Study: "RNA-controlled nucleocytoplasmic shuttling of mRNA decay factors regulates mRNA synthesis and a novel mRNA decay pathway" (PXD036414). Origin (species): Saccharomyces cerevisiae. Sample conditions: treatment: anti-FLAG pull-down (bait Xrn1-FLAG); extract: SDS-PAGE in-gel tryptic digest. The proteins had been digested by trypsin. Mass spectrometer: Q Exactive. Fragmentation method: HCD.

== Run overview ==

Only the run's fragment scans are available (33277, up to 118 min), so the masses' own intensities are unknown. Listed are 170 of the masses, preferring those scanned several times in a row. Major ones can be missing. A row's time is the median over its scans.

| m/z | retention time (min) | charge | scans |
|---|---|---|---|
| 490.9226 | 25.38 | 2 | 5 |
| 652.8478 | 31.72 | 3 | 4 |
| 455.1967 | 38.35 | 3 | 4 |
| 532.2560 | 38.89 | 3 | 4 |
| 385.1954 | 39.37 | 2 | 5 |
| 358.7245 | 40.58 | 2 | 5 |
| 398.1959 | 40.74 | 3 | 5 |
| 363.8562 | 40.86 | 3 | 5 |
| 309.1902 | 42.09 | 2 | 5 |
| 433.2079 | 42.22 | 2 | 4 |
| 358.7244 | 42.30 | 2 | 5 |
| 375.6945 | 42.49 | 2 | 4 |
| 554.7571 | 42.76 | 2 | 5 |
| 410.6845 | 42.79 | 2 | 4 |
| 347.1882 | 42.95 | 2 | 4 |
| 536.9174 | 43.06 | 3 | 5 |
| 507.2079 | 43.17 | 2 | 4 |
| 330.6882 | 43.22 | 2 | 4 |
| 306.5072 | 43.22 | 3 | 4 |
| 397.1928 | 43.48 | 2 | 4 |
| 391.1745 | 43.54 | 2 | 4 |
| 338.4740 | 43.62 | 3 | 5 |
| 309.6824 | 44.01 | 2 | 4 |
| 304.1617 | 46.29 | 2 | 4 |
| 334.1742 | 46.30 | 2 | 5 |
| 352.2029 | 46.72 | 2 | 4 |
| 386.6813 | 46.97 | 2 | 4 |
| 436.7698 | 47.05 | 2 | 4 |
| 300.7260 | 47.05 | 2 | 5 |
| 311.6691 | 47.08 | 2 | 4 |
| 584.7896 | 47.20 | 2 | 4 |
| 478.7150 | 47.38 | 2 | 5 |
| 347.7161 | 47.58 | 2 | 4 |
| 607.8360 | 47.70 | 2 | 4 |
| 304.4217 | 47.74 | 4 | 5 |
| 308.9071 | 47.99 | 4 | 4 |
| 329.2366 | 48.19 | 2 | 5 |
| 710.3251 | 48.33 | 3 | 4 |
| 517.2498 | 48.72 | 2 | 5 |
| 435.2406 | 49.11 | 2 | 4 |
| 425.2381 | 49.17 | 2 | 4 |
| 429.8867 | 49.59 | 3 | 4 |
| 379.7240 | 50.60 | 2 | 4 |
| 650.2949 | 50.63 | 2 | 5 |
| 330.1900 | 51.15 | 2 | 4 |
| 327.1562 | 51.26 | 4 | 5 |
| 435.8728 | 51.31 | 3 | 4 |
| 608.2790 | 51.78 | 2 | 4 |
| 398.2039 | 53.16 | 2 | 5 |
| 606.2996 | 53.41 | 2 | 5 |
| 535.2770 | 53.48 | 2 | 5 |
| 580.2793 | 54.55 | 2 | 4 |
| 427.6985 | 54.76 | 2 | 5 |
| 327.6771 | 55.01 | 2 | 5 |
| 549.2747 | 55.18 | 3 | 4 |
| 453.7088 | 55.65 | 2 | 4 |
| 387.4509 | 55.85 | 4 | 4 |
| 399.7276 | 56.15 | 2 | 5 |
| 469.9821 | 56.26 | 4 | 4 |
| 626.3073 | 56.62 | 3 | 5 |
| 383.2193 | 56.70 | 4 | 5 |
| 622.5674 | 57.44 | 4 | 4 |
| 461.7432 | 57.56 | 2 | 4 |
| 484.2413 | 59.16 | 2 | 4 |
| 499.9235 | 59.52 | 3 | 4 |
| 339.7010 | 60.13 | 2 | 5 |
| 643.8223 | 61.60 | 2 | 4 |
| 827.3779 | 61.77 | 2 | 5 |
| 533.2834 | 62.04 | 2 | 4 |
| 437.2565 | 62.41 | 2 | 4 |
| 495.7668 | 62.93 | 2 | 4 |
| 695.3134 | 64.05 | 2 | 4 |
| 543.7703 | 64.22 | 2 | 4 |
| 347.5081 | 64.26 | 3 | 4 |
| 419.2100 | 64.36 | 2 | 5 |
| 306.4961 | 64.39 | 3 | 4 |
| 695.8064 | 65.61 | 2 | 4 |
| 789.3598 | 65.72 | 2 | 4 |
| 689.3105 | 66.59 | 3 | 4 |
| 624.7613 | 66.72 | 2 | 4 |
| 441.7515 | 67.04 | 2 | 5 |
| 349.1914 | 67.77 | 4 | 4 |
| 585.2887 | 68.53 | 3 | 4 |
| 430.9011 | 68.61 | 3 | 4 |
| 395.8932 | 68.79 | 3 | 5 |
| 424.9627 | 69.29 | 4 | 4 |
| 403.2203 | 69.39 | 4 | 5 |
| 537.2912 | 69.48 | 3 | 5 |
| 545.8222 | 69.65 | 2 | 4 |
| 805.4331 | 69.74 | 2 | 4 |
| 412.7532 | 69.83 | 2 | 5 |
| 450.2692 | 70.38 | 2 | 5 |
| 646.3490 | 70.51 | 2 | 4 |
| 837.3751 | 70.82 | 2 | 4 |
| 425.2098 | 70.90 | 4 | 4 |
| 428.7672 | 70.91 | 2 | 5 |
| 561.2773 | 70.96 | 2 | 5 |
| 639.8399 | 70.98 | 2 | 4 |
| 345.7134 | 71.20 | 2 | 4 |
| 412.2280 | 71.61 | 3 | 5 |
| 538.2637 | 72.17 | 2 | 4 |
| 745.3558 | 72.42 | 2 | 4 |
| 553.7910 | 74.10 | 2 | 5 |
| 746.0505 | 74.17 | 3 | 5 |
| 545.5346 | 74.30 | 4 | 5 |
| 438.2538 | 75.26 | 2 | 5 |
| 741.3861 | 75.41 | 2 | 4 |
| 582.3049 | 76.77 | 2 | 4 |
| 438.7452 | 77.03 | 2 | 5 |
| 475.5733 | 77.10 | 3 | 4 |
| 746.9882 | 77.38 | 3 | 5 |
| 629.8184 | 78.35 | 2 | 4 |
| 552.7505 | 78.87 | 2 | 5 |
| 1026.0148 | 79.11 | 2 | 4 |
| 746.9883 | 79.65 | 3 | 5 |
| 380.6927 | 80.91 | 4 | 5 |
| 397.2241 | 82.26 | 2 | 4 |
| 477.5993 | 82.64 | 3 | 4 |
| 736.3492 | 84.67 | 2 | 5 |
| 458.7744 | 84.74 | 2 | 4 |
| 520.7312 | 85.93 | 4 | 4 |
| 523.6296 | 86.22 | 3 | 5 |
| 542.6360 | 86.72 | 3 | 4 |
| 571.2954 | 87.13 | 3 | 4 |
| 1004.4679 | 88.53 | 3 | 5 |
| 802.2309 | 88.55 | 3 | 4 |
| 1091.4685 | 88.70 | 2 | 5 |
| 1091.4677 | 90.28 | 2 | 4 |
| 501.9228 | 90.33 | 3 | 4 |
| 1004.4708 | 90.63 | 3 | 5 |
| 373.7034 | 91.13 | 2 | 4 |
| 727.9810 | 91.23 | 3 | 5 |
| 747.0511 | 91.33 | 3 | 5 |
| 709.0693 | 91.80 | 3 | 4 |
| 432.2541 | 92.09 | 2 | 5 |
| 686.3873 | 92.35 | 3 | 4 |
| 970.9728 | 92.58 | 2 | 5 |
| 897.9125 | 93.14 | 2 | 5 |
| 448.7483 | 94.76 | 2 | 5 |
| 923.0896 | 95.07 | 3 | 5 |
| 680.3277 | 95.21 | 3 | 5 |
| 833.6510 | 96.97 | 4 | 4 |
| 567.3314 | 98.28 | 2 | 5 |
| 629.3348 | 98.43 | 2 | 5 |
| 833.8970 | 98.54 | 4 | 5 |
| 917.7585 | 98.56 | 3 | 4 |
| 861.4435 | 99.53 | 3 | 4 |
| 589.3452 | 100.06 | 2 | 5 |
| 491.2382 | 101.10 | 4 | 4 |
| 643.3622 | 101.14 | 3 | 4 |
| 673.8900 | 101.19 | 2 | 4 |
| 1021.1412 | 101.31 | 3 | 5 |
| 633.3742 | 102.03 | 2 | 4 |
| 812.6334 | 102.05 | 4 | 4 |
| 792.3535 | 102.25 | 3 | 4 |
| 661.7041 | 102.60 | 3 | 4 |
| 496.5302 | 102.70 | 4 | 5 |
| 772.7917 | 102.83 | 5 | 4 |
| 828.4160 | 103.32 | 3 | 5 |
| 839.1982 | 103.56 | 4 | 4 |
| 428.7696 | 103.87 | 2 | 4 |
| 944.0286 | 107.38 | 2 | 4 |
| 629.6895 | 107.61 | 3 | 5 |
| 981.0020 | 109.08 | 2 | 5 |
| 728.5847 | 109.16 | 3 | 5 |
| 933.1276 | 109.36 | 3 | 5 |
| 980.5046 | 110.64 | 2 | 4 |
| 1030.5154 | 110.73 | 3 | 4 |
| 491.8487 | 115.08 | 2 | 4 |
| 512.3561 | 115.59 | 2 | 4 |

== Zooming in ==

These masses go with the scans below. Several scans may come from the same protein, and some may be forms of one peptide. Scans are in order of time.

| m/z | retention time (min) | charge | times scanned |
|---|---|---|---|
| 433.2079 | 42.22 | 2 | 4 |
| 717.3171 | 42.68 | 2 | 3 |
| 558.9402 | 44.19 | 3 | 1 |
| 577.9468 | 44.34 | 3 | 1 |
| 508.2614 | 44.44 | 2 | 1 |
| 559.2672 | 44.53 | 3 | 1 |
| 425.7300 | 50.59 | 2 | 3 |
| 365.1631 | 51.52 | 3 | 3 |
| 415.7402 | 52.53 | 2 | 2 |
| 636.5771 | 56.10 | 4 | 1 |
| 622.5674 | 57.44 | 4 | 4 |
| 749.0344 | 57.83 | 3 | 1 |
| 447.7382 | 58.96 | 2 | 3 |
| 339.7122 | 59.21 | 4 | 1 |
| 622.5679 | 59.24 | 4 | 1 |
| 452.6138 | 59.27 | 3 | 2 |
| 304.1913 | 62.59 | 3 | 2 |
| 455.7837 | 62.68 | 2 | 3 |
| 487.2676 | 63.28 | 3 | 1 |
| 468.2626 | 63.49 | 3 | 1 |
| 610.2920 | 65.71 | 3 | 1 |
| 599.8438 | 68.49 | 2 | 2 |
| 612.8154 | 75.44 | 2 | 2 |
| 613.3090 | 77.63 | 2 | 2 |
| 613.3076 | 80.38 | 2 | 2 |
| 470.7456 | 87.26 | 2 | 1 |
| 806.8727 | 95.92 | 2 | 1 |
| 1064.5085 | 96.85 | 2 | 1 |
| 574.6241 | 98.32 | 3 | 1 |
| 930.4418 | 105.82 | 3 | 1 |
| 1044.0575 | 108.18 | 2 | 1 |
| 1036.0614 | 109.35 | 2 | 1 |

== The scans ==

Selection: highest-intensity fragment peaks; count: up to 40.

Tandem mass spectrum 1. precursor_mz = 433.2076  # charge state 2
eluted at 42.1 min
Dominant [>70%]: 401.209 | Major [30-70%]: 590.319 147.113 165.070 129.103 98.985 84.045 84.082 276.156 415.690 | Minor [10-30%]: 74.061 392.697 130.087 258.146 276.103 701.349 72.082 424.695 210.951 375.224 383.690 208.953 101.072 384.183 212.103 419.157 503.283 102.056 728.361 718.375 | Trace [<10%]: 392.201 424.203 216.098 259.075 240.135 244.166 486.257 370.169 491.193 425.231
Explained peaks: 147.113 y1 +K | 276.156 y2 +E | 375.224 y3 +V | 503.283 y4 +Q | 590.319 y5 +S | 718.375 y6 +Q | 276.103 b2 +M[+15.9949]Q | 491.193 b4 +SQ | 129.103 y1-H2O | 130.087 y1-NH3 | 258.146 y2-H2O | 486.257 y4-NH3 | 701.349 y6-NH3 | 212.103 b2-CH4SO | 259.075 b2-NH3 | 401.209 precursor-CH4SO++ | 424.203 precursor-H2O++ | 424.695 precursor-NH3++ | 72.082 V immonium | 84.045 E-H2O immonium | 84.082 K-NH3 immonium | 101.072 Q immonium | 102.056 E immonium
Putative IDs:
1. M[+15.9949]QSQVEK (confidence 0.99)

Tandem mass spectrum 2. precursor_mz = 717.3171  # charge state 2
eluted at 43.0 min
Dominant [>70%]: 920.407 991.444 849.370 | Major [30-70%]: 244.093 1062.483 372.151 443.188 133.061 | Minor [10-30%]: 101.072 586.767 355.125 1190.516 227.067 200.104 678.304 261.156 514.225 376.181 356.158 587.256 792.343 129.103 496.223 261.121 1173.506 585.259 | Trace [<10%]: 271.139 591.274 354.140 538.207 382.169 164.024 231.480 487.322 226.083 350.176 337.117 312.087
Explained peaks: 261.156 y2 +NK | 376.181 y3 +D | 591.274 y5 +SQ | 678.304 y6 +S | 792.343 y7 +N | 849.370 y8 +G | 920.407 y9 +A | 991.444 y10 +A | 496.223 y10++ | 1062.483 y11 +A | 244.093 b2 +DQ | 372.151 b3 +Q | 443.188 b4 +A | 514.225 b5 +A | 585.259 b6 +A | 129.103 y1-H2O | 1173.506 y12-NH3 | 586.767 y12-H2O++ | 587.256 y12-NH3++ | 226.083 b2-H2O | 227.067 b2-NH3 | 354.140 b3-H2O | 355.125 b3-NH3 | 200.104 internal QA | 271.139 internal QAA | 101.072 Q immonium
Putative IDs:
1. DQQAAAGNSSQDNK (confidence 0.99)

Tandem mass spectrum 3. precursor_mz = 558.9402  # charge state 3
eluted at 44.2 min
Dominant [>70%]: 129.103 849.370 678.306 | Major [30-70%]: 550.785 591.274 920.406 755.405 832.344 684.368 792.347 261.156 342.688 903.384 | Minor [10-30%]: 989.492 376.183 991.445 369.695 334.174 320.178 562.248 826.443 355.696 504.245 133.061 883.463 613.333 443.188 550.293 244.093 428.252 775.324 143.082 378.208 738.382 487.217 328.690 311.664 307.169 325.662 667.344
Against scan 2, the neutral mass is about 241.18 Da heavier. Recurring here: that scan's y2, y3, y5, y6, y7, y8, y9 and y10. Moved by the same mass: scan 2's b3 to 613.333 (b5 here), b4 to 684.368 (b6 here), b5 to 755.405 (b7 here), b6 to 826.443 (b8 here).
Explained peaks: 261.156 y2 +NK | 376.183 y3 +D | 504.245 y4 +Q | 591.274 y5 +S | 678.306 y6 +S | 792.347 y7 +N | 849.370 y8 +G | 920.406 y9 +A | 991.445 y10 +A | 613.333 b5 | 307.169 b5++ | 684.368 b6 +A | 342.688 b6++ | 755.405 b7 +A | 378.208 b7++ | 826.443 b8 +A | 883.463 b9 +G | 129.103 y1-H2O | 487.217 y4-NH3 | 775.324 y7-NH3 | 832.344 y8-NH3 | 903.384 y9-NH3 | 667.344 b6-NH3 | 334.174 b6-NH3++ | 738.382 b7-NH3 | 369.695 b7-NH3++ | 143.082 internal AA | 244.093 internal DQ | 443.188 internal DQQA
Putative IDs:
1. LKDQQAAAGNSSQDNK (confidence 0.99)

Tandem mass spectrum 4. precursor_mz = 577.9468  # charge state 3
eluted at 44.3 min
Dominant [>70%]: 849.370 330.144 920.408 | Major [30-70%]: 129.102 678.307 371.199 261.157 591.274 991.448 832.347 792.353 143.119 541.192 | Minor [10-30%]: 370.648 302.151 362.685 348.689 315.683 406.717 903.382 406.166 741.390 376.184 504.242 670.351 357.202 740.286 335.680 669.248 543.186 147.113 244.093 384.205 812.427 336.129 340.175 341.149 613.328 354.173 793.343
Explained peaks: 147.113 y1 +K | 261.157 y2 +N | 376.184 y3 +D | 504.242 y4 +Q | 591.274 y5 +S | 678.307 y6 +S | 792.353 y7 +N | 849.370 y8 +G | 920.408 y9 +A | 991.448 y10 +A | 670.351 b5 | 335.680 b5++ | 741.390 b6 +A | 371.199 b6++ | 812.427 b7 +A | 406.717 b7++ | 129.102 y1-H2O | 832.347 y8-NH3 | 903.382 y9-NH3 | 362.685 b6-NH3++ | 244.093 internal DQ
Putative IDs:
1. LK[+57.0215]DQQAAAGNSSQDNK (confidence 0.40)
2. LKD[+57.0215]QQAAAGNSSQDNK (confidence 0.20)
3. [+57.0215]-LKDQQAAAGNSSQDNK (confidence 0.10)
The doubt is over which residue is modified.

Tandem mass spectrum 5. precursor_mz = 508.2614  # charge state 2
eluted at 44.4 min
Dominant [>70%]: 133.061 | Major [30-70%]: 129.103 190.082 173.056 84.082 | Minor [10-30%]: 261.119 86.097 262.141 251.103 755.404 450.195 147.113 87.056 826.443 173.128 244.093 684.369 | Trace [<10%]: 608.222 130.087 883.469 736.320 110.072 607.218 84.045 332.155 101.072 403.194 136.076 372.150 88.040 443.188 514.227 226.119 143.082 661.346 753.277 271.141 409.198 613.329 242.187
Against scan 3, this peptide measures about 659.29 Da lighter. Shared peaks include scan 3's b5, b6, b7, b8 and b9. Moved by the same mass: that scan's y7 to 133.061 (y1 here), y8 to 190.082 (y2 here), y9 to 261.119 (y3 here), y10 to 332.155 (y4 here).
Explained peaks: 133.061 y1 +N | 190.082 y2 +G | 261.119 y3 +A | 332.155 y4 +A | 403.194 y5 +A | 242.187 b2 +LK | 613.329 b5 +DQQ | 684.369 b6 +A | 755.404 b7 +A | 826.443 b8 +A | 883.469 b9 +G | 173.056 y2-NH3 | 244.093 y3-NH3 | 514.227 y6-NH3 | 143.082 internal AA | 271.141 internal QAA | 372.150 internal DQQ | 443.188 internal DQQA | 84.045 Q-NH3 immonium | 84.082 K-NH3 immonium | 86.097 L/I immonium | 87.056 N immonium | 88.040 D immonium | 101.072 Q immonium
Putative IDs:
1. LKDQQAAAGN (confidence 0.99)

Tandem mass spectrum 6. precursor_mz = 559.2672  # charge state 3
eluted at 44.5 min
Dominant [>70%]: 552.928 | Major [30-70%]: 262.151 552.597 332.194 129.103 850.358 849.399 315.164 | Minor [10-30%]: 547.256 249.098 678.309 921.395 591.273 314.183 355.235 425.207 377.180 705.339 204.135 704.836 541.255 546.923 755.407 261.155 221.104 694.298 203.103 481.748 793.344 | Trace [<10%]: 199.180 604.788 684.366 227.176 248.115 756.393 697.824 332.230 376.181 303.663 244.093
Relative to scan 3, this peptide measures about 0.98 Da heavier. Recurring here: that scan's b6, b7, y2, y3, y5 and y6. Shifted by that mass: scan 3's y7 to 793.344, y8 to 850.358, y9 to 921.395.
Explained peaks: 261.155 y2 +NK | 376.181 y3 +D | 591.273 y5 +SQ | 678.309 y6 +S | 793.344 y7 +N[+0.9840] | 850.358 y8 +G | 921.395 y9 +A | 684.366 b6 | 755.407 b7 +A | 129.103 y1-H2O
Putative IDs:
1. LKDQQAAAGN[+0.9840]SSQDNK (confidence 0.98)

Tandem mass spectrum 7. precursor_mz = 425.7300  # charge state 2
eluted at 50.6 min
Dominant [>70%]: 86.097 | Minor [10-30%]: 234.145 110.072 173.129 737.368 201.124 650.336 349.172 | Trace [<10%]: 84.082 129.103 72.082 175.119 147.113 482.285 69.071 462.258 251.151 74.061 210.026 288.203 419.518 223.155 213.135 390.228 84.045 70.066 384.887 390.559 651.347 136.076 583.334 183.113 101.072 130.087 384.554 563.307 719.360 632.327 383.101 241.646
Explained peaks: 147.113 y1 +K | 234.145 y2 +S | 349.172 y3 +N[+0.9840] | 462.258 y4 +L | 563.307 y5 +T | 650.336 y6 +S | 737.368 y7 +S | 201.124 b2 +IS | 129.103 y1-H2O | 130.087 y1-NH3 | 632.327 y6-H2O | 719.360 y7-H2O | 183.113 b2-H2O | 173.129 a2 | 74.061 T immonium | 84.082 K-NH3 immonium | 86.097 L/I immonium
Putative IDs:
1. ISSTLN[+0.9840]SK (confidence 0.99)

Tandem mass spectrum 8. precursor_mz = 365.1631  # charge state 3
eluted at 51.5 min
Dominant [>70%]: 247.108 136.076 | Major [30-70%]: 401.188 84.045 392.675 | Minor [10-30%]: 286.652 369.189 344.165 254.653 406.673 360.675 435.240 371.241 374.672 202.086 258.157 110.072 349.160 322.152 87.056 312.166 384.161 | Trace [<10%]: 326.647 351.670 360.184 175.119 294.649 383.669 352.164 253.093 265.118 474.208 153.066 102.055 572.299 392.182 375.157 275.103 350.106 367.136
Explained peaks: 175.119 y1 +R | 322.152 y2 +M[+15.9949] | 435.240 y3 +I | 572.299 y4 +H | 286.652 y4++ | 344.165 y5++ +D | 401.188 y6++ +N | 258.157 y2-CH4SO | 153.066 y2-NH3++ | 371.241 y3-CH4SO | 254.653 y4-CH4SO++ | 312.166 y5-CH4SO++ | 369.189 y6-CH4SO++ | 392.182 y6-H2O++ | 392.675 y6-NH3++ | 474.208 y7-NH3++ | 275.103 b2-H2O | 102.055 a1 | 265.118 a2 | 253.093 internal DH | 367.136 internal NDH | 84.045 E-H2O immonium | 87.056 N immonium | 110.072 H immonium | 136.076 Y immonium
Putative IDs:
1. EYNDHIM[+15.9949]R (confidence 0.99)

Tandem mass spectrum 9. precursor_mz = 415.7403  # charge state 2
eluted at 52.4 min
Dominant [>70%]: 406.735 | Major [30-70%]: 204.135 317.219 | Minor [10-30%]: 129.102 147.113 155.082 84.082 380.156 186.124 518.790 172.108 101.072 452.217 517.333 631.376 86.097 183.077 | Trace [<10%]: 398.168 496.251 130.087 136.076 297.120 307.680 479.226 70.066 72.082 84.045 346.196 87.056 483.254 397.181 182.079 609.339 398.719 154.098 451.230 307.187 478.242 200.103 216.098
Explained peaks: 147.113 y1 +K | 204.135 y2 +G | 317.219 y3 +L | 517.333 y5 +TV | 631.376 y6 +N | 200.103 b2 +QA | 129.102 y1-H2O | 130.087 y1-NH3 | 186.124 y2-H2O | 307.187 y6-H2O++ | 307.680 y6-NH3++ | 183.077 b2-NH3 | 297.120 b3-NH3 | 397.181 b4-H2O | 398.168 b4-NH3 | 496.251 b5-H2O | 609.339 b6-H2O | 101.072 a1 | 172.108 a2 | 406.735 precursor-H2O++ | 216.098 internal NT | 72.082 V immonium | 84.045 Q-NH3 immonium | 84.082 K-NH3 immonium | 86.097 L/I immonium | 87.056 N immonium
Putative IDs:
1. QANTVLGK (confidence 0.99)

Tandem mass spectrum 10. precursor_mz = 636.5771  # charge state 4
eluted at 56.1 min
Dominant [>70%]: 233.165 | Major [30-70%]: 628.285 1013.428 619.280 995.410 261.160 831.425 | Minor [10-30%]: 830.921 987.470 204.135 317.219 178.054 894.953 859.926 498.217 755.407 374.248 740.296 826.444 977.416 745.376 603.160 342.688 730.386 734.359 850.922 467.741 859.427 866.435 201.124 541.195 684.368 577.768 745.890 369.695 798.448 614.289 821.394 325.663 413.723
Explained peaks: 204.135 y2 +GK | 317.219 y3 +L | 730.386 y13++ | 830.921 y15++ +NS | 859.427 y16++ +G | 894.953 y17++ +A | 684.368 b6 | 342.688 b6++ | 755.407 b7 +A | 826.444 b8 +A | 413.723 b8++ | 850.922 y16-NH3++ | 369.695 b7-NH3++ | 866.435 b9-NH3 | 577.768 b12-NH3++ | 798.448 a8 | 831.425 y15++ iso1 | 859.926 y16++ iso1
Putative IDs:
1. LKDQQAAAGNSSQDNK[+57.0215]QANTVLGK (confidence 0.25)
2. LKDQQAAAGNSSQD[+57.0215]NKQANTVLGK (confidence 0.15)
The doubt is over which residue is modified.

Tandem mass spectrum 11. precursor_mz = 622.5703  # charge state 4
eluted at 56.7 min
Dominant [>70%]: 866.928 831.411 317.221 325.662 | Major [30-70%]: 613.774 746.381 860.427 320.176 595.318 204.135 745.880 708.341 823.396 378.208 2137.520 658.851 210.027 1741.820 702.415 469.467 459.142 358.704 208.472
Explained peaks: 204.135 y2 +GK | 317.221 y3 +L | 702.415 y7 | 658.851 y12++ | 745.880 y14++ +SS | 831.411 y16++ +GN | 866.928 y17++ +A | 378.208 b7++ | 595.318 b5-H2O | 746.381 y14++ iso1
Putative IDs:
1. LKDQQAAAGNSSQDN[+0.9840]KQANTVLGK (confidence 0.45)
2. LKDQQAAAGNSSQ[+0.9840]DNKQANTVLGK (confidence 0.20)
3. LKDQQAAAGNSSQDNKQ[+0.9840]ANTVLGK (confidence 0.20)
The doubt is over which residue is modified.

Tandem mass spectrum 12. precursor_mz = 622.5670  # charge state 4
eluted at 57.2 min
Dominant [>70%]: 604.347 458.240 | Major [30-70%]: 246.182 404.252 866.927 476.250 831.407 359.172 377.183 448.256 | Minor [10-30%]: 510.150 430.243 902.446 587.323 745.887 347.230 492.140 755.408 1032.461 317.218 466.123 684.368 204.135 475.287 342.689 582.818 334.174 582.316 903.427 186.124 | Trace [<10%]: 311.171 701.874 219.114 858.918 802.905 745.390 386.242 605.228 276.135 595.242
Explained peaks: 204.135 y2 +GK | 317.218 y3 +L | 701.874 y13++ | 745.390 y14++ +S | 802.905 y15++ +N[+0.9840] | 831.407 y16++ +G | 866.927 y17++ +A | 902.446 y18++ +A | 684.368 b6 | 342.689 b6++ | 755.408 b7 +A | 186.124 y2-H2O | 334.174 b6-NH3++ | 745.887 y14++ iso1
Putative IDs:
1. LKDQQAAAGN[+0.9840]SSQDNKQANTVLGK (confidence 0.45)
2. LKDQQAAAGNSSQDN[+0.9840]KQANTVLGK (confidence 0.15)
3. LKDQQAAAGNSSQDNKQAN[+0.9840]TVLGK (confidence 0.10)
4. LKDQQAAAGNSSQDNKQ[+0.9840]ANTVLGK (confidence 0.10)
The doubt is over which residue is modified.

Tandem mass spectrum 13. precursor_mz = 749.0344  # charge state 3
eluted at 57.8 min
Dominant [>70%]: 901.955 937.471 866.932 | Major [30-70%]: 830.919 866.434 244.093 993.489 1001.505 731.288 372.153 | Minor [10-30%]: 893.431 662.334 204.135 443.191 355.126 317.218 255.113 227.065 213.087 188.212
Compared with scan 2, this peptide measures about 811.46 Da heavier. The peaks in common include that scan's b2, b3 and b4. Shifted by that mass, divided by the ion's charge: that scan's y10++ to 901.955 (y18++ here).
Explained peaks: 204.135 y2 +GK | 317.218 y3 +L | 830.919 y16++ | 866.434 y17++ +A | 901.955 y18++ +A | 937.471 y19++ +A | 1001.505 y20++ +Q | 244.093 b2 +DQ | 372.153 b3 +Q | 443.191 b4 +A | 893.431 y18-NH3++ | 227.065 b2-NH3 | 355.126 b3-NH3 | 866.932 y17++ iso1
Putative IDs:
1. DQQAAAGNSSQDNKQANTVLGK (confidence 0.90)

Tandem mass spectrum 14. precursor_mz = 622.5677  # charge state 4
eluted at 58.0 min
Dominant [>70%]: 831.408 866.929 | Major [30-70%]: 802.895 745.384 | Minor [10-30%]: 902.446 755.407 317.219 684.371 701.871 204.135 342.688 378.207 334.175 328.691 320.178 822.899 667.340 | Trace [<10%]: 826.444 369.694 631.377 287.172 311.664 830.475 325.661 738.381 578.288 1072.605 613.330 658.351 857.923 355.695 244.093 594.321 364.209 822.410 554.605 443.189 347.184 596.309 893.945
Compared with scan 6, this peptide measures about 811.46 Da heavier. Recurring here: scan 6's b6 and b7. Moved by the same mass: scan 6's y2 to 1072.605 (y10 here).
Explained peaks: 204.135 y2 +GK | 317.219 y3 +L | 631.377 y6 +NTV | 830.475 y8 +QA | 1072.605 y10 +NK | 594.321 y11++ +D | 658.351 y12++ +Q | 701.871 y13++ +S | 745.384 y14++ +S | 802.895 y15++ +N[+0.9840] | 831.408 y16++ +G | 554.605 y16+++ | 866.929 y17++ +A | 578.288 y17+++ | 902.446 y18++ +A | 613.330 b5 | 684.371 b6 +A | 342.688 b6++ | 755.407 b7 +A | 378.207 b7++ | 826.444 b8 +A | 822.410 y16-H2O++ | 822.899 y16-NH3++ | 857.923 y17-H2O++ | 596.309 b5-NH3 | 667.340 b6-NH3 | 334.175 b6-NH3++ | 738.381 b7-NH3 | 369.694 b7-NH3++ | 244.093 internal DQ | 443.189 internal DQQA
Putative IDs:
1. LKDQQAAAGN[+0.9840]SSQDNKQANTVLGK (confidence 0.98)

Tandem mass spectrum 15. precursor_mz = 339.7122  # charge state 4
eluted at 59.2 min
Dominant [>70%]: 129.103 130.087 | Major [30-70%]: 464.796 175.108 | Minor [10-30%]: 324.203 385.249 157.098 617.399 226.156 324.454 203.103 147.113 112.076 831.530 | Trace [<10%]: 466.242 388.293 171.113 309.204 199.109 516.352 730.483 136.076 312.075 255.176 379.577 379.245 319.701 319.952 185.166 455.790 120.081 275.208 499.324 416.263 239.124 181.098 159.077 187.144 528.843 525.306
Explained peaks: 147.113 y1 +K | 275.208 y2 +K | 388.293 y3 +L | 516.352 y4 +Q | 617.399 y5 +T | 309.204 y5++ | 730.483 y6 +L | 831.530 y7 +T | 464.796 y8++ +P | 528.843 y9++ +K | 385.249 y10+++ +P | 203.103 b2 +TT | 525.306 b5 +PKP | 129.103 y1-H2O | 130.087 y1-NH3 | 499.324 y4-NH3 | 455.790 y8-H2O++ | 175.108 a2 | 171.113 internal TP-CO | 181.098 internal TP-H2O | 199.109 internal TP | 226.156 internal PK
Putative IDs:
1. TTPKPTLTQLKK (confidence 0.99)

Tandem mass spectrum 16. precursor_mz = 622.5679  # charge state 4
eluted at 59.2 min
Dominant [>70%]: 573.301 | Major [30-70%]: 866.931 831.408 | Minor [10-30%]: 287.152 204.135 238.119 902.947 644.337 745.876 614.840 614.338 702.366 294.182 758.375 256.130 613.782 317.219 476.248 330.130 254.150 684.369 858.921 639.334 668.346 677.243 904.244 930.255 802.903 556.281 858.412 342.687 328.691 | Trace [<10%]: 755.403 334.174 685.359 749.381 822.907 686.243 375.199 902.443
Explained peaks: 204.135 y2 +GK | 317.219 y3 +L | 702.366 y13++ | 745.876 y14++ +S | 802.903 y15++ +N | 831.408 y16++ +G | 866.931 y17++ +A | 902.443 y18++ +A | 684.369 b6 | 342.687 b6++ | 755.403 b7 +A | 858.412 y17-NH3++ | 334.174 b6-NH3++ | 858.921 y17-NH3++ iso1
Putative IDs:
1. LKDQQAAAGNSSQDN[+0.9840]KQANTVLGK (confidence 0.30)
2. LKDQQAAAGNSSQDNKQAN[+0.9840]TVLGK (confidence 0.25)
3. LKDQQAAAGNSSQDNKQ[+0.9840]ANTVLGK (confidence 0.15)
4. LKDQQAAAGNSSQ[+0.9840]DNKQANTVLGK (confidence 0.15)
The doubt is over which residue is modified.

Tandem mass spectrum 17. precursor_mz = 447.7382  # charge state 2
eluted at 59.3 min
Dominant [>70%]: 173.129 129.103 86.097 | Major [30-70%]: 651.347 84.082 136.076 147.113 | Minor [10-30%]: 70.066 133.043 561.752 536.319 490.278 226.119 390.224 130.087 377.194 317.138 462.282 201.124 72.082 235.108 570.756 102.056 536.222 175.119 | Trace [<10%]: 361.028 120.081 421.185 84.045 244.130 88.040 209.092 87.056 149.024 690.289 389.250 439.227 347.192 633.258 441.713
Explained peaks: 175.119 y1 +R | 389.250 y3 +IT | 536.319 y4 +F | 651.347 y5 +D | 390.224 y6++ +K | 244.130 b2 +DK | 226.119 b2-H2O | 88.040 a1 | 439.227 precursor-NH3++ | 84.082 K-NH3 immonium | 86.097 L/I immonium | 120.081 F immonium
Putative IDs:
1. DKDFITR (confidence 0.99)

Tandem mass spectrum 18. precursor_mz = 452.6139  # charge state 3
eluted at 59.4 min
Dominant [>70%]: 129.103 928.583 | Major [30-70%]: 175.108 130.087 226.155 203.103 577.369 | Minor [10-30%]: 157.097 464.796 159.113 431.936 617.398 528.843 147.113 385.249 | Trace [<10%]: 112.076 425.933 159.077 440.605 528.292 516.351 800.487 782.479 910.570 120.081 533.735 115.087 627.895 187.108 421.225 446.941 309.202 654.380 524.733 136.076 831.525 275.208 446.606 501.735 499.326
The same neutral mass as scan 15, at another charge and at about the same time. The peaks in common include scan 15's y2, y4, y5, y5++, y7, y8++, y9++ and y10+++.
Explained peaks: 147.113 y1 +K | 275.208 y2 +K | 516.351 y4 +QL | 617.398 y5 +T | 309.202 y5++ | 831.525 y7 +TL | 928.583 y8 +P | 464.796 y8++ | 528.843 y9++ +K | 577.369 y10++ +P | 385.249 y10+++ | 627.895 y11++ +T | 203.103 b2 +TT | 129.103 y1-H2O | 130.087 y1-NH3 | 499.326 y4-NH3 | 910.570 y8-H2O | 175.108 a2 | 446.606 precursor-H2O+++ | 446.941 precursor-NH3+++ | 226.155 internal PK | 654.380 internal PTLTQL
Putative IDs:
1. TTPKPTLTQLKK (confidence 0.99)

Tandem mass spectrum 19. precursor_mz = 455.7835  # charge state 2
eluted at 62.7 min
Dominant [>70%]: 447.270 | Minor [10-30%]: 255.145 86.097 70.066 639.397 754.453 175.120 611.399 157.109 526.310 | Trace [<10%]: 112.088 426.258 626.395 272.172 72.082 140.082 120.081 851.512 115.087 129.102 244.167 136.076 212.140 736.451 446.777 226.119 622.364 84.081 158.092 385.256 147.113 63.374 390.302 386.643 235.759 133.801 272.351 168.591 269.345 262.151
Explained peaks: 175.120 y1 +R | 272.172 y2 +P | 385.256 y3 +I | 626.395 y5 +LQ | 754.453 y6 +Q | 526.310 b4 | 639.397 b5 +I | 736.451 b6 +P | 157.109 y1-H2O | 158.092 y1-NH3 | 255.145 y2-NH3 | 622.364 b5-NH3 | 611.399 a5 | 446.777 precursor-H2O++ | 447.270 precursor-NH3++ | 70.066 P immonium | 86.097 L/I immonium | 112.088 R-NH3 immonium
Putative IDs:
1. RQLQIPR (confidence 0.99)

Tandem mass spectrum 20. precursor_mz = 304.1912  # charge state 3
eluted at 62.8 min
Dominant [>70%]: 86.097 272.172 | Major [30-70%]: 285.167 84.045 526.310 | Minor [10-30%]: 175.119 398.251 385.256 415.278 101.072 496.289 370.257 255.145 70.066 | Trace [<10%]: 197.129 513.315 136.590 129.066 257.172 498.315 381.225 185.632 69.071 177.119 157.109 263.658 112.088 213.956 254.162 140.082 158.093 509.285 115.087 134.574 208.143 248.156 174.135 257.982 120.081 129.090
The same neutral mass as scan 19, at another charge and at about the same time. Recurring here: that scan's b4, y1, y2 and y3.
Explained peaks: 175.119 y1 +R | 272.172 y2 +P | 136.590 y2++ | 385.256 y3 +I | 513.315 y4 +Q | 285.167 b2 +RQ | 398.251 b3 +L | 526.310 b4 +Q | 263.658 b4++ | 157.109 y1-H2O | 158.093 y1-NH3 | 254.162 y2-H2O | 255.145 y2-NH3 | 496.289 y4-NH3 | 134.574 b2-NH3++ | 381.225 b3-NH3 | 509.285 b4-NH3 | 257.172 a2 | 370.257 a3 | 498.315 a4 | 70.066 P immonium | 84.045 Q-NH3 immonium | 86.097 L/I immonium | 101.072 Q immonium | 112.088 R-NH3 immonium
Putative IDs:
1. RQLQIPR (confidence 0.99)

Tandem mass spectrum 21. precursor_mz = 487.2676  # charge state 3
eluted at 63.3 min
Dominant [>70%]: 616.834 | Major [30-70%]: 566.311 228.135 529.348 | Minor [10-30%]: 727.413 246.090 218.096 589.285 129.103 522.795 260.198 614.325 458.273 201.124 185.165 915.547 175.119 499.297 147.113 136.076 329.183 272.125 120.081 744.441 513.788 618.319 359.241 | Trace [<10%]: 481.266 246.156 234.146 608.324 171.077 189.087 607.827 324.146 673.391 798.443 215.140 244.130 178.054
Explained peaks: 175.119 y1 +R | 246.156 y2 +A | 359.241 y3 +I | 529.348 y5 +GL | 915.547 y8 +SNK[+57.0215] | 458.273 y8++ | 522.795 y9++ +E | 566.311 y10++ +S | 616.834 y11++ +T | 228.135 b3 +GGI | 329.183 b4 +T | 607.827 b12++ | 513.788 y9-H2O++ | 608.324 y11-NH3++ | 481.266 precursor-H2O+++ | 171.077 internal TS-H2O | 189.087 internal TS | 215.140 internal IT
Putative IDs:
1. GGITSESNK[+57.0215]GLIAR (confidence 0.70)

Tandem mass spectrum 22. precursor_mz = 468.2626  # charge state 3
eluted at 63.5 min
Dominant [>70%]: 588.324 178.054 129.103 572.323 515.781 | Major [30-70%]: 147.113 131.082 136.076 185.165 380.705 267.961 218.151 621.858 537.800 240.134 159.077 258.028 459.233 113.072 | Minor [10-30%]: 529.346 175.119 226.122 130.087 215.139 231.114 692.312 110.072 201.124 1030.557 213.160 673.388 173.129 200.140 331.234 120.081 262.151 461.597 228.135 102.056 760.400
Explained peaks: 175.119 y1 +R | 529.346 y5 | 537.800 y10++ | 588.324 y11++ +T | 228.135 b3 +GGI | 200.140 a3 | 102.056 E immonium
Putative IDs:
1. GGITSESNKGLIAR (confidence 0.90)

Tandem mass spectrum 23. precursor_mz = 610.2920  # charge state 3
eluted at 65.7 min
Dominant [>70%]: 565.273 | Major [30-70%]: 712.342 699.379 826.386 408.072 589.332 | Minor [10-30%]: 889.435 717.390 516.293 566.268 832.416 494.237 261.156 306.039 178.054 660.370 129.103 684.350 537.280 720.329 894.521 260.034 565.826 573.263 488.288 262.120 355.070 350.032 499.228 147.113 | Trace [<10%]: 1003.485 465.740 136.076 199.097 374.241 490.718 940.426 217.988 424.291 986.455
Explained peaks: 147.113 y1 +K | 261.156 y2 +N | 374.241 y3 +L | 488.288 y4 +N | 589.332 y5 +T | 660.370 y6 +A | 717.390 y7 +G | 832.416 y8 +N[+0.9840] | 889.435 y9 +G | 1003.485 y10 +N | 494.237 b4 | 565.273 b5 +A | 712.342 b6 +F | 826.386 b7 +N | 940.426 b8 +N | 499.228 b9++ +G | 129.103 y1-H2O | 699.379 y7-H2O | 986.455 y10-NH3 | 490.718 b9-NH3++ | 537.280 a5 | 684.350 a6 | 262.120 internal FN | 136.076 Y immonium
Putative IDs:
1. RSSYAFNNGN[+0.9840]GATNLNK (confidence 0.99)

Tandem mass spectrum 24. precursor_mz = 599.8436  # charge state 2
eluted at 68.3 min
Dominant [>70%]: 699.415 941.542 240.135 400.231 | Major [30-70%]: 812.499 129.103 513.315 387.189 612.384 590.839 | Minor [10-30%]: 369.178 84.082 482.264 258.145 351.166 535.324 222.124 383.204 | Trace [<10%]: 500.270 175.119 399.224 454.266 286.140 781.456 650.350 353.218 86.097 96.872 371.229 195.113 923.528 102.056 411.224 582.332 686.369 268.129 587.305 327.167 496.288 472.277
Explained peaks: 175.119 y1 +R | 400.231 y3 +PQ | 513.315 y4 +L | 612.384 y5 +V | 699.415 y6 +S | 812.499 y7 +L | 941.542 y8 +E | 535.324 y9++ +K | 258.145 b2 +EK | 387.189 b3 +E | 500.270 b4 +L | 587.305 b5 +S | 686.369 b6 +V | 383.204 y3-NH3 | 496.288 y4-NH3 | 923.528 y8-H2O | 240.135 b2-H2O | 369.178 b3-H2O | 482.264 b4-H2O | 102.056 a1 | 472.277 a4 | 590.839 precursor-H2O++ | 353.218 internal KEL-H2O | 371.229 internal KEL | 84.082 K-NH3 immonium | 86.097 L/I immonium
Putative IDs:
1. EKELSVLPQR (confidence 0.99)

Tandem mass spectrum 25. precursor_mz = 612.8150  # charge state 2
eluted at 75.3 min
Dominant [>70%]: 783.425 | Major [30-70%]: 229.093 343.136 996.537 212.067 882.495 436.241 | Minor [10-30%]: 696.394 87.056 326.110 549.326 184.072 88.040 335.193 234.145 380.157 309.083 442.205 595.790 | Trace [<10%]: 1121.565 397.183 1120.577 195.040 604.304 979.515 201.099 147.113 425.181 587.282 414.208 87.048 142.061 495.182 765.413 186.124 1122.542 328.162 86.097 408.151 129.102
Explained peaks: 147.113 y1 +K | 234.145 y2 +S | 335.193 y3 +T | 436.241 y4 +T | 549.326 y5 +L | 696.394 y6 +F | 783.425 y7 +S | 882.495 y8 +V | 996.537 y9 +N | 229.093 b2 +NN | 343.136 b3 +N | 442.205 b4 +V | 129.102 y1-H2O | 765.413 y7-H2O | 979.515 y9-NH3 | 212.067 b2-NH3 | 326.110 b3-NH3 | 425.181 b4-NH3 | 87.056 a1 | 201.099 a2 | 414.208 a4 | 604.304 precursor-NH3++ | 328.162 internal NNV | 86.097 L/I immonium
Putative IDs:
1. NNNVSFLTTSK (confidence 0.99)

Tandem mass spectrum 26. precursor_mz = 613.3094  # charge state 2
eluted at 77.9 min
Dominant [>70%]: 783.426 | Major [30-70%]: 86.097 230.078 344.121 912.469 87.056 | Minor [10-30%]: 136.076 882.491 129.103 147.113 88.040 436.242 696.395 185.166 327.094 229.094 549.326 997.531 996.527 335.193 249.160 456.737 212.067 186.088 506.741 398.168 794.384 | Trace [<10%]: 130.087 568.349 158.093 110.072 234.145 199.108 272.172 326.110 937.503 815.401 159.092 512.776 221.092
Against scan 25, this peptide measures about 0.99 Da heavier. Shared peaks include that scan's y1, y2, y3, y4, y5, y6, y7 and y8. Moved by the same mass: scan 25's b3 to 344.121, y9 to 997.531.
Explained peaks: 147.113 y1 +K | 234.145 y2 +S | 335.193 y3 +T | 436.242 y4 +T | 549.326 y5 +L | 696.395 y6 +F | 783.426 y7 +S | 882.491 y8 +V | 997.531 y9 +N[+0.9840] | 229.094 b2 +NN | 344.121 b3 +N[+0.9840] | 129.103 y1-H2O | 130.087 y1-NH3 | 212.067 b2-NH3 | 326.110 b3-H2O | 327.094 b3-NH3 | 87.056 a1 | 230.078 internal NN[+0.9840] | 86.097 L/I immonium
Putative IDs:
1. NNN[+0.9840]VSFLTTSK (confidence 0.85)
2. N[+0.9840]NNVSFLTTSK (confidence 0.10)
The doubt is over which residue is modified.

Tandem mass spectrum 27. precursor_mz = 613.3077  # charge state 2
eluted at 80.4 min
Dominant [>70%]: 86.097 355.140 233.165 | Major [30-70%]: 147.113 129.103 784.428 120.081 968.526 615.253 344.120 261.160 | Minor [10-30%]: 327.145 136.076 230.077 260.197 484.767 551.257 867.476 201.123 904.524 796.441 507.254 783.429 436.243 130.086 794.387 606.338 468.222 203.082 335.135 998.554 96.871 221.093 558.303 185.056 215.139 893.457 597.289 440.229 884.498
Explained peaks: 147.113 y1 +K | 436.243 y4 +TTS | 783.429 y7 +SFL | 230.077 b2 +NN[+0.9840] | 344.120 b3 +N | 129.103 y1-H2O | 130.086 y1-NH3 | 86.097 L/I immonium | 120.081 F immonium
Putative IDs:
1. NN[+0.9840]NVSFLTTSK (confidence 0.40)
2. N[+0.9840]NNVSFLTTSK (confidence 0.10)
The doubt is over which residue is modified.

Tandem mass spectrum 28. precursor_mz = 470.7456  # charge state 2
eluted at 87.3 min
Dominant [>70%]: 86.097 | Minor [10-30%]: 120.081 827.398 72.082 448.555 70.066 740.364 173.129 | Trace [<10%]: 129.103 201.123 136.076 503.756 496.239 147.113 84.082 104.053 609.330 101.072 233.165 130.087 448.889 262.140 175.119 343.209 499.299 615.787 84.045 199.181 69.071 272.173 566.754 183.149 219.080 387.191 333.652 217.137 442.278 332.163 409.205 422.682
Explained peaks: 147.113 y1 +K | 262.140 y2 +D | 409.205 y3 +F | 496.239 y4 +S | 609.330 y5 +L | 740.364 y6 +M | 827.398 y7 +S | 201.123 b2 +IS | 332.163 b3 +M | 129.103 y1-H2O | 130.087 y1-NH3 | 173.129 a2 | 219.080 internal SM | 84.082 K-NH3 immonium | 86.097 L/I immonium | 104.053 M immonium | 120.081 F immonium
Putative IDs:
1. ISMLSFDK (confidence 0.99)

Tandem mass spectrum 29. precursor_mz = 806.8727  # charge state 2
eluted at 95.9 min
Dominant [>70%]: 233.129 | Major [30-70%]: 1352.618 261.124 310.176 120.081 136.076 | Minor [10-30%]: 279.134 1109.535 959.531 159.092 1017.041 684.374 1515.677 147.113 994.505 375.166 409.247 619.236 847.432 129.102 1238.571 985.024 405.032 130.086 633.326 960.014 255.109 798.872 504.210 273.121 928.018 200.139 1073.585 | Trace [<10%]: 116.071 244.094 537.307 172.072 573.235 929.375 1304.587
Explained peaks: 147.113 y1 +K | 310.176 y2 +Y | 409.247 y3 +V | 537.307 y4 +Q | 684.374 y5 +F | 847.432 y6 +Y | 994.505 y7 +F | 1109.535 y8 +D | 1238.571 y9 +E | 1352.618 y10 +N | 1515.677 y11 +Y | 261.124 b2 +PY | 375.166 b3 +N | 504.210 b4 +E | 619.236 b5 +D | 929.375 b7 +FY | 129.102 y1-H2O | 130.086 y1-NH3 | 233.129 a2 | 244.094 internal NE | 573.235 internal DFYF | 120.081 F immonium | 136.076 Y immonium
Putative IDs:
1. PYNEDFYFQVYK (confidence 0.99)

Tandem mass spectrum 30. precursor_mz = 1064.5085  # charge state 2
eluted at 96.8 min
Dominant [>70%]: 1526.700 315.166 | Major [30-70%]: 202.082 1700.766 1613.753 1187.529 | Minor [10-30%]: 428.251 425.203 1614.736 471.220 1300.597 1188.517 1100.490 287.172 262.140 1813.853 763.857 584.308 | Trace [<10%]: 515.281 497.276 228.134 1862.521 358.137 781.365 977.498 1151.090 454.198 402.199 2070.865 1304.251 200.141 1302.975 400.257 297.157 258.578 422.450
Explained peaks: 262.140 y2 +DK | 425.203 y3 +Y | 1100.490 y8 | 1187.529 y9 +S | 1300.597 y10 +I | 1526.700 y12 +PE | 763.857 y12++ | 1700.766 y14 +SS | 1813.853 y15 +L | 202.082 b2 +SN | 315.166 b3 +I | 428.251 b4 +L | 515.281 b5 +S | 297.157 b3-H2O | 497.276 b5-H2O | 584.308 b6-H2O | 287.172 a3 | 400.257 a4 | 200.141 internal NI-CO | 228.134 internal NI
Putative IDs:
1. SNILSSPEISTW[+31.9898]NEIYDK (confidence 0.85)

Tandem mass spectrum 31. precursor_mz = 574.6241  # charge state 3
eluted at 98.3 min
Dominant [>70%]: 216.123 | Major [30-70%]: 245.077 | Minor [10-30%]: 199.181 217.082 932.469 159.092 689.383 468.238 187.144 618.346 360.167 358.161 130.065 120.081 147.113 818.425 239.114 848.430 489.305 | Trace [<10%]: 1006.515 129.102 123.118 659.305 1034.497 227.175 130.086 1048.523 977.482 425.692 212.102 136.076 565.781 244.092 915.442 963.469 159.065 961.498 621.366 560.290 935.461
Explained peaks: 147.113 y1 +K | 489.305 y4 +TLQ | 618.346 y5 +E | 689.383 y6 +A | 818.425 y7 +E | 932.469 y8 +N | 245.077 b2 +DE | 358.161 b3 +I | 129.102 y1-H2O | 130.086 y1-NH3 | 915.442 y8-NH3 | 659.305 b6-H2O | 217.082 a2 | 120.081 F immonium
Putative IDs:
1. DEIFATINEAETLQK (confidence 0.99)

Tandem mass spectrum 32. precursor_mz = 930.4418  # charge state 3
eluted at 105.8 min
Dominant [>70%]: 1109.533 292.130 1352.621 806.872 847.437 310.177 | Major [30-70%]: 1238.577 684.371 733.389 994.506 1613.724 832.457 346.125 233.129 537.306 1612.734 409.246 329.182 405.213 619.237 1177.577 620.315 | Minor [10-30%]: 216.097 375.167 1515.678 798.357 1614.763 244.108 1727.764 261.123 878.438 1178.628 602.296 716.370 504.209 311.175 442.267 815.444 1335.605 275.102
Against scan 29, the neutral mass is about 1176.57 Da heavier. Shared peaks include that scan's y4, y5, y6, y7, y8, y9, y10 and y11.
Explained peaks: 310.177 y2 +YK | 409.246 y3 +V | 537.306 y4 +Q | 684.371 y5 +F | 847.437 y6 +Y | 994.506 y7 +F | 1109.533 y8 +D | 1238.577 y9 +E | 1352.621 y10 +N | 1515.678 y11 +Y | 1612.734 y12 +P | 806.872 y12++ | 1727.764 y13 +D | 292.130 b2 +YQ | 405.213 b3 +L | 733.389 b6 +SQI | 832.457 b7 +V | 1177.577 b10 +TED | 798.357 y12-NH3++ | 275.102 b2-NH3 | 602.296 b5-H2O | 716.370 b6-NH3 | 216.097 internal SQ | 233.129 internal PY-CO | 261.123 internal PY | 311.175 internal QLS-H2O | 329.182 internal QLS | 346.125 internal TED | 375.167 internal PYN | 442.267 internal LSQI | 504.209 internal PYNE | 619.237 internal PYNED
Putative IDs:
1. YQLSQIVTEDPYNEDFYFQVYK (confidence 0.99)

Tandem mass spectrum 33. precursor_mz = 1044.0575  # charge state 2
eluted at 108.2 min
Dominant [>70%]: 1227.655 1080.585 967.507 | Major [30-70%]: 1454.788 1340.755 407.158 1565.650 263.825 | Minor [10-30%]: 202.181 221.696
Explained peaks: 967.507 y8 | 1080.585 y9 +L | 1227.655 y10 +F | 1340.755 y11 +L | 1454.788 y12 +N | 407.158 internal YQD
Putative IDs:
1. LYQDLNLFLNVM[+15.9949]GLVYR (confidence 0.90)

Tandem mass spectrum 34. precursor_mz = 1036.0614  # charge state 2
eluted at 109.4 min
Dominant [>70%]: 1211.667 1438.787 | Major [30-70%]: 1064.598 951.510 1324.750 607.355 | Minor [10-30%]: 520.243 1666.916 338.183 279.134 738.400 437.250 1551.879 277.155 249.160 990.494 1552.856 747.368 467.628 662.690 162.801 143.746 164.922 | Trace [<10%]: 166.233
Compared with scan 33, this peptide measures about 15.99 Da lighter. Shifted by that mass: that scan's y8 to 951.510, y9 to 1064.598, y10 to 1211.667, y11 to 1324.750, y12 to 1438.787.
Explained peaks: 338.183 y2 +YR | 437.250 y3 +V | 607.355 y5 +GL | 738.400 y6 +M | 951.510 y8 +NV | 1064.598 y9 +L | 1211.667 y10 +F | 1324.750 y11 +L | 1438.787 y12 +N | 1551.879 y13 +L | 1666.916 y14 +D | 277.155 b2 +LY | 520.243 b4 +QD | 747.368 b6 +LN | 990.494 b8-NH3 | 249.160 a2
Putative IDs:
1. LYQDLNLFLNVMGLVYR (confidence 0.99)

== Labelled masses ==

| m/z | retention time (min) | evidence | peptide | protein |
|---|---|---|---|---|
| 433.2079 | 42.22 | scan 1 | M[+15.9949]QSQVEK | PAT1 |
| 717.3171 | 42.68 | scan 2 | DQQAAAGNSSQDNK | PAT1 |
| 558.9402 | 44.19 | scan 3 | LKDQQAAAGNSSQDNK | PAT1 |
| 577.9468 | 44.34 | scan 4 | LK[+57.0215]DQQAAAGNSSQDNK (only a guess) | PAT1, if the peptide is right |
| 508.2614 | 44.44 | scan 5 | LKDQQAAAGN | PAT1 |
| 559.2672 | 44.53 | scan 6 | LKDQQAAAGN[+0.9840]SSQDNK | PAT1 |
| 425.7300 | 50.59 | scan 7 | ISSTLN[+0.9840]SK | PAT1 |
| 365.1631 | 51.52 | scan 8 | EYNDHIM[+15.9949]R | PAT1 |
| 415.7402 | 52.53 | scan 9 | QANTVLGK | PAT1 |
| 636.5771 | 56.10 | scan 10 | LKDQQAAAGNSSQDNK[+57.0215]QANTVLGK (only a guess) | PAT1, if the peptide is right |
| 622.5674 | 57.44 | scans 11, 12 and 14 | LKDQQAAAGN[+0.9840]SSQDNKQANTVLGK | PAT1 |
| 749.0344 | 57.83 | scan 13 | DQQAAAGNSSQDNKQANTVLGK | PAT1 |
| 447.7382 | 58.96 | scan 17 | DKDFITR | PAT1 |
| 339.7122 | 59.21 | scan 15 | TTPKPTLTQLKK | PAT1 |
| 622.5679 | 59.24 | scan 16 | LKDQQAAAGNSSQDN[+0.9840]KQANTVLGK (site uncertain) | PAT1 |
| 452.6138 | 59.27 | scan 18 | TTPKPTLTQLKK | PAT1 |
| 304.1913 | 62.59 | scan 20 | RQLQIPR | PAT1 |
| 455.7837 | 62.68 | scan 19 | RQLQIPR | PAT1 |
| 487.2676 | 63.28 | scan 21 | GGITSESNK[+57.0215]GLIAR (uncertain) | PAT1, if the peptide is right |
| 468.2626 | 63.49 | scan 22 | GGITSESNKGLIAR | PAT1 |
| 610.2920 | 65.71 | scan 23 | RSSYAFNNGN[+0.9840]GATNLNK | PAT1 |
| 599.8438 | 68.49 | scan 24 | EKELSVLPQR | PAT1 |
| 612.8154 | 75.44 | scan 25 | NNNVSFLTTSK | PAT1 |
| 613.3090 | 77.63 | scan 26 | NNN[+0.9840]VSFLTTSK (site uncertain) | PAT1 |
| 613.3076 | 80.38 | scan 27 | NN[+0.9840]NVSFLTTSK (only a guess) | PAT1, if the peptide is right |
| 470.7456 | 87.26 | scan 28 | ISMLSFDK | PAT1 |
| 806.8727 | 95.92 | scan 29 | PYNEDFYFQVYK | PAT1 |
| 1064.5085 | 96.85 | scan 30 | SNILSSPEISTW[+31.9898]NEIYDK | PAT1 |
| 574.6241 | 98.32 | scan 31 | DEIFATINEAETLQK | PAT1 |
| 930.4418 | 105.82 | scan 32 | YQLSQIVTEDPYNEDFYFQVYK | PAT1 |
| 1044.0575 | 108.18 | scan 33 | LYQDLNLFLNVM[+15.9949]GLVYR | PAT1 |
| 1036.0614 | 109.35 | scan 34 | LYQDLNLFLNVMGLVYR | PAT1 |

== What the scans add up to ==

- Scans 1, 2, 3, 5, 6, 7, 8, 9, 11, 13, 14, 15, 16, 17, 18, 19, 20, 22, 23, 24, 25, 26, 28, 29, 30, 31, 32, 33 and 34: 22 peptides of Deadenylation-dependent mRNA-decapping factor PAT1 (PAT1, P25644). These scans cover residues 283-311, 316-329, 353-359, 371-402, 406-412, 455-471, 524-531, 572-583, 618-628, 651-668, 685-692, 729-743, 745-754 and 772-788 of its 796 residues. Scans 4, 10, 12, 21 and 27 may belong here too.